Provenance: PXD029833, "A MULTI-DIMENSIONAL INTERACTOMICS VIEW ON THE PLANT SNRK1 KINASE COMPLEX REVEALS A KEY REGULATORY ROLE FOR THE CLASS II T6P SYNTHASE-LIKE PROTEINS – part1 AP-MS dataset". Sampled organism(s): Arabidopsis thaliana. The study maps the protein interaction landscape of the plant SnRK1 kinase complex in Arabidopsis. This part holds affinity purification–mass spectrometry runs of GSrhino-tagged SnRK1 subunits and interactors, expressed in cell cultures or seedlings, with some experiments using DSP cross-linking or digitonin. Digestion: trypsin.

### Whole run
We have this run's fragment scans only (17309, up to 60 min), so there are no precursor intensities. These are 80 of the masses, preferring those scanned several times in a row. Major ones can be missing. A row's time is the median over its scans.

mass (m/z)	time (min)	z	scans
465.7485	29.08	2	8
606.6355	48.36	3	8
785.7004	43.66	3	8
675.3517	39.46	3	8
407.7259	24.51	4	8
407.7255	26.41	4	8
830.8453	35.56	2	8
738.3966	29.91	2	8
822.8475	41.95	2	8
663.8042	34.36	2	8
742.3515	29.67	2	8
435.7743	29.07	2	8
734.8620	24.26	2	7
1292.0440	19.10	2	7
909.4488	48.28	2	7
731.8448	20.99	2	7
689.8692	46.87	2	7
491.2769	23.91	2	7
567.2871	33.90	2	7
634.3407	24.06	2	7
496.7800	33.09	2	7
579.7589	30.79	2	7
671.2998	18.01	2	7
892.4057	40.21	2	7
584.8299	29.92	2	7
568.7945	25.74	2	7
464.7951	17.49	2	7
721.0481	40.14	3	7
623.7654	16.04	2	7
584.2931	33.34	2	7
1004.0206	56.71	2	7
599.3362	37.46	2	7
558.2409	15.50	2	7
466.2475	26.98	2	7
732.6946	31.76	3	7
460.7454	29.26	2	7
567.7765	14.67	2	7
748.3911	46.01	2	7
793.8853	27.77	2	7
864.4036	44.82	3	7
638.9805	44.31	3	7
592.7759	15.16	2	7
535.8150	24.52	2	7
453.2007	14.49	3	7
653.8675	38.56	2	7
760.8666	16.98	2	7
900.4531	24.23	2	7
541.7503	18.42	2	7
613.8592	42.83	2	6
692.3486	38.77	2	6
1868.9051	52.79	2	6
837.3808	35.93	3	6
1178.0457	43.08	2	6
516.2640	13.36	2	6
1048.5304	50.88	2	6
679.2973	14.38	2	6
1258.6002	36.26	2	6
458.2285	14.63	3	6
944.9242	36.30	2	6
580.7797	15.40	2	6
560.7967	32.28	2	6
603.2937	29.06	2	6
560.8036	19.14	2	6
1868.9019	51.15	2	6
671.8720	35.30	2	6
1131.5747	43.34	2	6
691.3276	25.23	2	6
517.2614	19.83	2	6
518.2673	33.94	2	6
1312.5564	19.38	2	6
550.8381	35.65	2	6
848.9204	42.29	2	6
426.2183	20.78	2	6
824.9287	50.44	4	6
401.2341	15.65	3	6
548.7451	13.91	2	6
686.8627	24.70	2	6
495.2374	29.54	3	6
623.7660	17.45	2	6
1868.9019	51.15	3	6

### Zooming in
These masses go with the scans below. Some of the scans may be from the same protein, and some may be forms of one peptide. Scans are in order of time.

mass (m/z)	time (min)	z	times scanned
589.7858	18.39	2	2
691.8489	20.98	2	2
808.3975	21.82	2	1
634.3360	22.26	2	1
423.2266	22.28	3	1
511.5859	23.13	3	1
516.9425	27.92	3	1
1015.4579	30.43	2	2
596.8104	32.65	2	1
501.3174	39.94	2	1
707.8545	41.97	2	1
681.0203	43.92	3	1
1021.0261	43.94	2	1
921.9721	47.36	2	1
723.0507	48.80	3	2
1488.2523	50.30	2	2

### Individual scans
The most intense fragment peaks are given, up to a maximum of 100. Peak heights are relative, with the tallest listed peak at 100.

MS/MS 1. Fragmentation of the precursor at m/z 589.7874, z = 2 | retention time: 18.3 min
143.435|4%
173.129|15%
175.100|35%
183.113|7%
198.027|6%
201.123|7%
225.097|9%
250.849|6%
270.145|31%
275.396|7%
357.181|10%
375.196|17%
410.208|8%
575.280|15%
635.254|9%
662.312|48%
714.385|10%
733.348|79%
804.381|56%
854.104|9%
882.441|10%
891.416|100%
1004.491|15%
Fragment annotation:
173.129	int. SL-CO
183.113	int. SL-H2O
201.123	int. SL
270.145	b3-H2O+
357.181	b4-H2O+
375.196	y3+
575.280	y5+
662.312	y6+
733.348	y7+
804.381	b9+
891.416	y9+
1004.491	y10+
Top candidate: SSLSAASAEAER
Confidence: 99%
From: Biotin synthase, mitochondrial (BIO2, P54967)

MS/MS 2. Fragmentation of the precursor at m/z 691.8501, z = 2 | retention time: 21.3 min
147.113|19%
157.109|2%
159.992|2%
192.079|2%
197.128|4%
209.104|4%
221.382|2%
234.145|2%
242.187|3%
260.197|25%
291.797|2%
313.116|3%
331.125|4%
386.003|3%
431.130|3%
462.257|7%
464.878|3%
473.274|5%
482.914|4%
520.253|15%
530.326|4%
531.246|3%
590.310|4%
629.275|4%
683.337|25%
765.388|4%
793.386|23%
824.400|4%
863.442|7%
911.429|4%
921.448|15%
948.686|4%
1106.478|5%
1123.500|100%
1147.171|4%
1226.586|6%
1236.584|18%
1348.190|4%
Fragment annotation:
147.113	y1+
242.187	y2-H2O+
260.197	y2+
313.116	int. QSD-H2O
331.125	int. QSD
462.257	y4+
520.253	b4+
590.310	y5+
683.337	p-NH3++
765.388	a7+
793.386	b7+
863.442	y8+
921.448	b8+
1106.478	b10-NH3+
1123.500	b10+
1226.586	y11+
1236.584	b11+
Top candidate: RFTDSSVQSDIK
Confidence: 99%
From: Heat shock 70 kDa protein 3 (HSP70-3, O65719)

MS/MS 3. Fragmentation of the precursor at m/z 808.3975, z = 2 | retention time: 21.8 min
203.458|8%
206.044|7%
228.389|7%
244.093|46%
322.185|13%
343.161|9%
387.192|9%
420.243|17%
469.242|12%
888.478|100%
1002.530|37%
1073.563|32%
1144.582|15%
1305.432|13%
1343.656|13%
Fragment annotation:
244.093	b2+
343.161	b3+
420.243	y4+
469.242	int. PGTNV
888.478	y9+
1002.530	y10+
1073.563	y11+
1144.582	y12+
Top candidate: DQVEAANPGTNVSVSK
Confidence: 90%
From: AT5g35440/MOK9_2 (NOT10, Q93ZI7)

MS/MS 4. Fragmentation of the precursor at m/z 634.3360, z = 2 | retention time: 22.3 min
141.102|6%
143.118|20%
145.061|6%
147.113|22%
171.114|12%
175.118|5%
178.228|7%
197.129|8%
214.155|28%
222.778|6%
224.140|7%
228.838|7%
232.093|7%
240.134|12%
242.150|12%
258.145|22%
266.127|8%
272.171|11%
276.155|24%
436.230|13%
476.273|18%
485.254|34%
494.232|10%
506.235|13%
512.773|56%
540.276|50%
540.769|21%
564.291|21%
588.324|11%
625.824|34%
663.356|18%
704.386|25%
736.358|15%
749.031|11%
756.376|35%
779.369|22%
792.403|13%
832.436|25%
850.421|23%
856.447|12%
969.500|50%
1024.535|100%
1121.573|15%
Fragment annotation:
143.118	a2+
147.113	y1+
171.114	b2+
214.155	int. LQ-CO
242.150	int. LQ
258.145	y2-H2O+
266.127	int. QH
276.155	y2+
436.230	b4+
476.273	y4+
485.254	y8++
540.276	y9-H2O++
540.769	y9-NH3++
564.291	b5+
625.824	p-NH3++
663.356	b6+
704.386	y6+
792.403	b7+
832.436	y7+
969.500	y8+
1121.573	b10+
Top candidate: GLQHQVESLEK
Confidence: 99%
From: hypothetical protein (AXX17_At2g40610, A0A178VYF7)

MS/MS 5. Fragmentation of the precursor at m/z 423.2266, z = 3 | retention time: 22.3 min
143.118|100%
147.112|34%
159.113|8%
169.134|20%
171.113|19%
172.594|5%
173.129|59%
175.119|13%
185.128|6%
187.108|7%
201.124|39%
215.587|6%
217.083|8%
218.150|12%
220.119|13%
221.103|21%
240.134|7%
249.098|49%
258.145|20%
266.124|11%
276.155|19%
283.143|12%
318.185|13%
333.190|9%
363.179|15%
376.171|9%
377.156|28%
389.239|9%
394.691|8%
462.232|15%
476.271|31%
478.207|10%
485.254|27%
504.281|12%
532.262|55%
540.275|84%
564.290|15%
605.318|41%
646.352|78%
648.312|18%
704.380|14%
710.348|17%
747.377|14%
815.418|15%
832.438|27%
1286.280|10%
Same neutral mass as scan 4, at another charge and at about the same time. Shared peaks include that scan's b2+, b5+, y1+, y2+, y4+, y6+, y7+ and y8++.
Fragment annotation:
143.118	a2+
147.112	y1+
171.113	b2+
173.129	int. SL-CO
201.124	int. SL
217.083	int. ES
258.145	y2-H2O+
266.124	int. QH
276.155	y2+
389.239	y3+
476.271	y4+
485.254	y8++
540.275	y9-H2O++
564.290	b5+
605.318	y5+
704.380	y6+
815.418	y7-NH3+
832.438	y7+
Top candidate: GLQHQVESLEK
Confidence: 99%
From: hypothetical protein (AXX17_At2g40610, A0A178VYF7)

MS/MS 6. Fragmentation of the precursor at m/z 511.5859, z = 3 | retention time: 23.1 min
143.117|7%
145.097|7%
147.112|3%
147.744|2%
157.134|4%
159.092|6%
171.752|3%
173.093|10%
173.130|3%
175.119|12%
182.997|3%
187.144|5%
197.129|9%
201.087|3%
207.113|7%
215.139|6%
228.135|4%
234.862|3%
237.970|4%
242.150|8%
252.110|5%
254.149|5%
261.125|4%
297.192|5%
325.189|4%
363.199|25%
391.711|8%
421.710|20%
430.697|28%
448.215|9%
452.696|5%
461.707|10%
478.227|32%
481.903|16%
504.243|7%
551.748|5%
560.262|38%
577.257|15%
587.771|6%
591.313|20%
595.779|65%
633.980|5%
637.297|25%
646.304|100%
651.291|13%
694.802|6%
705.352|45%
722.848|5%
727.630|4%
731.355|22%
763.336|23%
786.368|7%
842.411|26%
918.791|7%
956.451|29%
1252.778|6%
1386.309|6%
Fragment annotation:
145.097	int. TA-CO
173.093	int. TA
175.119	y1+
187.144	int. LT-CO
197.129	int. LT-H2O
215.139	int. LT
228.135	int. NL
242.150	b3+
252.110	int. NH
325.189	b4-H2O+
363.199	y3+
421.710	y7++
478.227	y4+
551.748	y9-NH3++
560.262	y9++
591.313	y5+
595.779	y10++
637.297	y11-H2O++
646.304	y11++
705.352	y6+
722.848	y13-NH3++
731.355	y13++
842.411	y7+
956.451	y8+
Top candidate: AGLTAYNHNLDTSR
Confidence: 99%
From: Biotin synthase, mitochondrial (BIO2, P54967)

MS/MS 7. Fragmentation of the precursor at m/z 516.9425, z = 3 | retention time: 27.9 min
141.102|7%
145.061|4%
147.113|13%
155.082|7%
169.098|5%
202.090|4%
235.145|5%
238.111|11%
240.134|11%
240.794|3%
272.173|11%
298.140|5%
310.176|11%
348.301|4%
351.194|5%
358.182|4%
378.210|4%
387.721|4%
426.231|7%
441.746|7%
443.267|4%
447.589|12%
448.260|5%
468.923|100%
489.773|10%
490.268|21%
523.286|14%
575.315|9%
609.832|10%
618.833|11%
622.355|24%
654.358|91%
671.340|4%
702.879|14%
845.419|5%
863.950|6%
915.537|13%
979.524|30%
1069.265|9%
Fragment annotation:
141.102	int. PA-CO
145.061	b2+
147.113	y1+
155.082	int. GP
169.098	int. PA
298.140	int. PAE
310.176	y2+
358.182	int. PM(ox)I
426.231	int. PAEK
441.746	y7++
468.923	y12+++
490.268	y8++
523.286	y4+
609.832	y10-H2O++
618.833	y10++
622.355	y5+
654.358	y11++
702.879	y12++
979.524	y8+
Top candidate: SGPAEKPM(ox)IVVNYK
Confidence: 99%
From: Heat shock 70 kDa protein 3 (HSP70-3, O65719)

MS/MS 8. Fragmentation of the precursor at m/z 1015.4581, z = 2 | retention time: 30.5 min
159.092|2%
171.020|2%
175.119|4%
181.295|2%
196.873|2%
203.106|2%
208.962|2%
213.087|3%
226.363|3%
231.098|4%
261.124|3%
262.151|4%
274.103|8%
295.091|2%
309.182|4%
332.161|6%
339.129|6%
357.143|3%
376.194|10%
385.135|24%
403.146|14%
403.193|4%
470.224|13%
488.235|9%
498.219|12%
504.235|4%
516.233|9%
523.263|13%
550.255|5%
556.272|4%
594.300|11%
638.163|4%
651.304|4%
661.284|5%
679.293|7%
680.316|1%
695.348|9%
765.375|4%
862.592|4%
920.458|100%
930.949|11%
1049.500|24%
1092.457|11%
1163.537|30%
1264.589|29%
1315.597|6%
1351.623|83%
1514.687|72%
Fragment annotation:
175.119	y1+
213.087	b2-H2O+
231.098	b2+
262.151	y2+
274.103	int. TGD
376.194	y3+
385.135	b4-H2O+
403.146	b4+
488.235	a5+
498.219	b5-H2O+
516.233	b5+
523.263	y4+
594.300	y5+
661.284	b6-H2O+
679.293	b6+
695.348	y6+
920.458	y8+
1049.500	y9+
1092.457	b10-H2O+
1163.537	y10+
1264.589	y11+
1351.623	y12+
1514.687	y13+
Top candidate: ETGDIYSTNEPQTAFNSR
Confidence: 99%
From: hypothetical protein (AT9943_LOCUS1748, A0A7G2DUN1) (or a close relative)

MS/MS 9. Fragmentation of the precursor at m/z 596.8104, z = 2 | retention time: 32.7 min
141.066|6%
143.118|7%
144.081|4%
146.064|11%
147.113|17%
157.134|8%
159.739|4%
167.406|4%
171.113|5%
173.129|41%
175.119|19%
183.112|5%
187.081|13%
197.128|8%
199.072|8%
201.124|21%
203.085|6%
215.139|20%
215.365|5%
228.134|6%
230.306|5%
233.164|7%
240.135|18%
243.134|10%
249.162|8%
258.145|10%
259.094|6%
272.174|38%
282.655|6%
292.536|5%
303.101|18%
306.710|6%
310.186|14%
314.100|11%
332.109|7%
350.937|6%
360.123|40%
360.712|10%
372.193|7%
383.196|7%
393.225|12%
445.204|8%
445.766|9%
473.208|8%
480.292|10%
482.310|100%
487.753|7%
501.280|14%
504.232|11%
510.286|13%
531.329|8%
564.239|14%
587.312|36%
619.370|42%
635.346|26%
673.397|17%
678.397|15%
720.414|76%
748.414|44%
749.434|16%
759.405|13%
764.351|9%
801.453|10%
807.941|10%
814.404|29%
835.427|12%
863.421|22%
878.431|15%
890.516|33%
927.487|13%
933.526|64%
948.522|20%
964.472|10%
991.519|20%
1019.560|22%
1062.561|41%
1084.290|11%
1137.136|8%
Fragment annotation:
146.064	a1+
175.119	y1+
272.174	y2+
303.101	b2+
310.186	y5++
360.123	b3+
360.712	y6++
445.766	y8++
473.208	b4+
482.310	y4+
501.280	y9-H2O++
510.286	y9++
619.370	y5+
720.414	y6+
890.516	y8+
1019.560	y9+
Top candidate: (ac)-MEGITHPIPR
Confidence: 99%
From: PHD finger protein ALFIN-LIKE 6 (AL6, Q8S8M9)

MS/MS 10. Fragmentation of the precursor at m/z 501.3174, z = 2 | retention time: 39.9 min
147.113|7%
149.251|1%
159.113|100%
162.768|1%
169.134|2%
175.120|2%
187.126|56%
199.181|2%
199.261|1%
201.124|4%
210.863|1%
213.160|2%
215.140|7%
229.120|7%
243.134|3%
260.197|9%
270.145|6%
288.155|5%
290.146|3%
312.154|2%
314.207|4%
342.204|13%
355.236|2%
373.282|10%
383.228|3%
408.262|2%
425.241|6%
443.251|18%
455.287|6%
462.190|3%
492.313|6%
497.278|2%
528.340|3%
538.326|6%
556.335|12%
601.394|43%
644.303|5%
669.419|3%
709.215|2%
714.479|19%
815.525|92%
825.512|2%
Fragment annotation:
147.113	y1+
159.113	a2+
201.124	int. VT
213.160	int. IV
215.140	int. TI
229.120	int. VE
243.134	int. EL
260.197	y2+
270.145	b3-H2O+
288.155	b3+
314.207	int. VTI
342.204	int. IVE
373.282	y3+
383.228	b4-H2O+
408.262	y7++
443.251	int. TIVE
455.287	int. IVEL
492.313	p-H2O++
601.394	y5+
714.479	y6+
815.525	y7+
Top candidate: SVTIVELIK
Confidence: 90%
From: hypothetical protein (AT9943_LOCUS1748, A0A7G2DUN1)

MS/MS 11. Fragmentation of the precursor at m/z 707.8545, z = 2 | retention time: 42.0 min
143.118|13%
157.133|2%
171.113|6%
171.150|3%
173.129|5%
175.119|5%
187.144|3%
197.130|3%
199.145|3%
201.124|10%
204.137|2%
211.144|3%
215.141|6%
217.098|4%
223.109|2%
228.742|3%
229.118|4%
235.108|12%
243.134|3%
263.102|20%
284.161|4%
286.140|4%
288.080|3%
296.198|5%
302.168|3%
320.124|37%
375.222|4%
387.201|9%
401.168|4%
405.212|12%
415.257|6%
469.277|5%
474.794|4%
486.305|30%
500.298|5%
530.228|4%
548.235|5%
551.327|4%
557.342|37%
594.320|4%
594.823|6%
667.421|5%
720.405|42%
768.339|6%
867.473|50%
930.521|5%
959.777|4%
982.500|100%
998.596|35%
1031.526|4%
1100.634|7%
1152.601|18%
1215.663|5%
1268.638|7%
Fragment annotation:
143.118	int. GI-CO
171.113	int. GI
175.119	y1+
187.144	int. IT-CO
197.130	int. IT-H2O
201.124	int. ID-CO
211.144	int. PI
215.141	int. IT
229.118	int. ID
235.108	a2+
263.102	b2+
286.140	int. DGI
320.124	b3+
401.168	int. DGID
469.277	y4-NH3+
486.305	y4+
530.228	b5-H2O+
548.235	b5+
557.342	y5+
720.405	y6+
867.473	y7+
982.500	y8+
1152.601	y10+
Top candidate: FDGIDFYAPITR
Confidence: 99%
From: Heat shock 70 kDa protein 3 (HSP70-3, O65719)

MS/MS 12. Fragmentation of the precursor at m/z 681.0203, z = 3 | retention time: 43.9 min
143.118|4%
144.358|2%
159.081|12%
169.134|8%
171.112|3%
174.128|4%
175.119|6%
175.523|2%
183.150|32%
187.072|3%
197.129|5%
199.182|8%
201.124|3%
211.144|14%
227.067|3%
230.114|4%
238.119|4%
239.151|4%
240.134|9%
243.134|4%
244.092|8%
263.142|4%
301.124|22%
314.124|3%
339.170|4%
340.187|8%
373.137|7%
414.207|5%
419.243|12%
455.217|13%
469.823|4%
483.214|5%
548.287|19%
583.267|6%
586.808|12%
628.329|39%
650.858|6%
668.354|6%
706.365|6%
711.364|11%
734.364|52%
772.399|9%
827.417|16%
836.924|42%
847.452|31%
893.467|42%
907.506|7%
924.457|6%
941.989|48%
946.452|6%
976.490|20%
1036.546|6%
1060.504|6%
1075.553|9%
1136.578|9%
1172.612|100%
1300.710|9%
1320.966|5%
Fragment annotation:
169.134	int. PV-CO
175.119	y1+
183.150	int. PL-CO
197.129	int. PV
211.144	int. PL
238.119	b3-H2O+
243.134	int. LE
244.092	int. DQ
340.187	int. PLE
373.137	int. EDQ
419.243	y3+
455.217	int. PLED
548.287	y4+
586.808	y9++
628.329	y15+++
650.858	y10++
706.365	y11-NH3++
711.364	int. PLEDQK
734.364	y5+
772.399	y12++
836.924	y13++
847.452	y6+
893.467	y14++
941.989	y15++
976.490	y7+
1075.553	y8+
1172.612	y9+
1300.710	y10+
Top candidate: GTPLEDQKPVEIWEMIR
Confidence: 99%
From: Biotin synthase, mitochondrial (BIO2, P54967)

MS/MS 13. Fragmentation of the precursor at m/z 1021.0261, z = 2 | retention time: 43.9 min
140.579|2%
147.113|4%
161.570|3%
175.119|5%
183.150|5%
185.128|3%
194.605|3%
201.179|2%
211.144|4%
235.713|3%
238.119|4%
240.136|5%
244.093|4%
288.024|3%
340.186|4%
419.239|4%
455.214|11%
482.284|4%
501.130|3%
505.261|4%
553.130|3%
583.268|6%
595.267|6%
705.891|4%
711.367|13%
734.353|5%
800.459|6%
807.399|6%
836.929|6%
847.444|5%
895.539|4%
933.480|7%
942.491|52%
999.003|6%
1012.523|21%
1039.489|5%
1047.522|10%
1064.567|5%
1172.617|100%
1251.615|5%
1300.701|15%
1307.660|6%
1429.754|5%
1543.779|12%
The same neutral mass as scan 12, in a different charge state and at about the same time. Recurring here: that scan's y1+, y3+, y5+, y6+, y9+, y10+ and y13++.
Fragment annotation:
175.119	y1+
183.150	int. PL-CO
211.144	int. PL
238.119	b3-H2O+
244.093	int. DQ
340.186	int. PLE
419.239	y3+
455.214	int. PLED
583.268	int. PLEDQ
595.267	b6-H2O+
705.891	y11-H2O++
711.367	int. PLEDQK
734.353	y5+
836.929	y13++
847.444	y6+
933.480	y15-NH3++
1012.523	p-NH3++
1047.522	b10-H2O+
1172.617	y9+
1300.701	y10+
1307.660	b12+
1543.779	y12+
Top candidate: GTPLEDQKPVEIWEMIR
Confidence: 99%
From: Biotin synthase, mitochondrial (BIO2, P54967)

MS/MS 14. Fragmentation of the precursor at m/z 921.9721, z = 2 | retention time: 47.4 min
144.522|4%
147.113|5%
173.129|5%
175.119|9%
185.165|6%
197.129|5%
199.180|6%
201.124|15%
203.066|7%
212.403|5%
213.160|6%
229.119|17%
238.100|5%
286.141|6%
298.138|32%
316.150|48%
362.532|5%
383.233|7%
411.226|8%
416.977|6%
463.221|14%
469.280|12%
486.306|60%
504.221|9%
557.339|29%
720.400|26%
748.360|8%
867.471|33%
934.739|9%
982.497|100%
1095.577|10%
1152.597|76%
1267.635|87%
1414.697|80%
Compared with scan 11, the neutral mass is about 428.24 Da heavier. Recurring here: scan 11's y1+, y4+, y5+, y6+, y7+, y8+ and y10+. Shifted by that mass: scan 11's b3+ to 748.360 (b7+ here).
Fragment annotation:
175.119	y1+
201.124	a2+
203.066	int. DS
229.119	b2+
286.141	int. DGI
298.138	b3-H2O+
316.150	b3+
411.226	b4-H2O+
463.221	int. DSLF
469.280	y4-NH3+
486.306	y4+
557.339	y5+
720.400	y6+
748.360	b7+
867.471	y7+
982.497	y8+
1095.577	y9+
1152.597	y10+
1267.635	y11+
1414.697	y12+
Top candidate: IDSLFDGIDFYAPITR
Confidence: 99%
From: Heat shock 70 kDa protein 3 (HSP70-3, O65719)

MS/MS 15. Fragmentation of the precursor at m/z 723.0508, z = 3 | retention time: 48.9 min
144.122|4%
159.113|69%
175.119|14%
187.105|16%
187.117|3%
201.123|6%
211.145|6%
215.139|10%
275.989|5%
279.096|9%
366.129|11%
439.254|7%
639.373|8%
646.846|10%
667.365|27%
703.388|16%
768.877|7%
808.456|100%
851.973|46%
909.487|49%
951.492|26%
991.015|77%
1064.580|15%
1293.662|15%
Fragment annotation:
159.113	a2+
175.119	y1+
211.145	int. PL
279.096	int. YD
366.129	int. YDS
439.254	int. PLLD
646.846	y11++
667.365	y6+
703.388	y12++
808.456	y14++
851.973	y15++
909.487	y16++
951.492	y8+
991.015	y17++
1064.580	y9+
Top candidate: SVYDSPLLDLLFHGAQVHR
Confidence: 99%
From: Biotin synthase, mitochondrial (BIO2, P54967)

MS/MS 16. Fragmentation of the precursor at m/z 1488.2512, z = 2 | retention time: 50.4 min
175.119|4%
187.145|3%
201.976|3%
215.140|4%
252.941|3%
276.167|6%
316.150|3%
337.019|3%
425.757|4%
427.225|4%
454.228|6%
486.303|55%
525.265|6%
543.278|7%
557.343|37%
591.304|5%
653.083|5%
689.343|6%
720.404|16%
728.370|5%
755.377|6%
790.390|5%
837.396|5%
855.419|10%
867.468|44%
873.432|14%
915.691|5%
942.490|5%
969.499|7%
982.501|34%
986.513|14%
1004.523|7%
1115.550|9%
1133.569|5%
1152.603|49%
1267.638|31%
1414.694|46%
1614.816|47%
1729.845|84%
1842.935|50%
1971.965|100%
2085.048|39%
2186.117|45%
Against scan 14, this peptide measures about 1132.56 Da heavier. Recurring here: that scan's y4+, y5+, y6+, y7+, y8+, y10+, y11+ and y12+.
Fragment annotation:
175.119	y1+
187.145	a2+
215.140	b2+
276.167	y2+
316.150	int. IDS
486.303	y4+
543.278	b6-H2O+
557.343	y5+
689.343	b7+
720.404	y6+
755.377	y13-H2O++
790.390	b8+
867.468	y7+
873.432	b9-H2O+
982.501	y8+
986.513	b10-H2O+
1004.523	b10+
1115.550	b11-H2O+
1133.569	b11+
1152.603	y10+
1267.638	y11+
1414.694	y12+
1614.816	y14+
1729.845	y15+
1842.935	y16+
1971.965	y17+
2085.048	y18+
2186.117	y19+
Top candidate: TLSSTAQTTIEIDSLFDGIDFYAPITR
Confidence: 99%
From: Heat shock 70 kDa protein 3 (HSP70-3, O65719)

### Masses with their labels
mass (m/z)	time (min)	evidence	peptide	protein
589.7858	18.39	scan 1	SSLSAASAEAER	BIO2
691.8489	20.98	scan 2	RFTDSSVQSDIK	HSP70-3
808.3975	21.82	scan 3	DQVEAANPGTNVSVSK	NOT10
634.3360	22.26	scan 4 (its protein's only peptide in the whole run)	GLQHQVESLEK	hypothetical protein (A0A178VYF7) (rests on one peptide)
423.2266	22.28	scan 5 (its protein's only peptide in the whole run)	GLQHQVESLEK	hypothetical protein (A0A178VYF7) (rests on one peptide)
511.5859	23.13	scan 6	AGLTAYNHNLDTSR	BIO2
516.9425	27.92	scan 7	SGPAEKPM(ox)IVVNYK	HSP70-3
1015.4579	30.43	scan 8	ETGDIYSTNEPQTAFNSR	hypothetical protein (A0A7G2DUN1) (or a close relative)
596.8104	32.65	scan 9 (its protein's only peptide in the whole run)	(ac)-MEGITHPIPR	AL6 (rests on one peptide)
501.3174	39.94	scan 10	SVTIVELIK	hypothetical protein (A0A7G2DUN1)
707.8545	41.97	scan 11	FDGIDFYAPITR	HSP70-3
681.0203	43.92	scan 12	GTPLEDQKPVEIWEMIR	BIO2
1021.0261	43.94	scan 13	GTPLEDQKPVEIWEMIR	BIO2
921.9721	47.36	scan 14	IDSLFDGIDFYAPITR	HSP70-3
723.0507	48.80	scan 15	SVYDSPLLDLLFHGAQVHR	BIO2
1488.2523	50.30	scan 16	TLSSTAQTTIEIDSLFDGIDFYAPITR	HSP70-3

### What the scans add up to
- Scans 1, 6, 12, 13 and 15: 4 peptides of Biotin synthase, mitochondrial (BIO2, P54967). These scans cover residues 27-38, 55-73, 188-201 and 272-288 of its 378 residues.
- Scans 2, 7, 11, 14 and 16: 5 peptides of Heat shock 70 kDa protein 3 (HSP70-3, O65719). These scans cover residues 80-91, 99-112 and 279-305 of its 649 residues.
- Scans 8 and 10: 2 peptides of hypothetical protein (AT9943_LOCUS1748, A0A7G2DUN1). These scans cover residues 8-16 and 717-734 of its 787 residues. 1 of the peptides could also come from a close relative.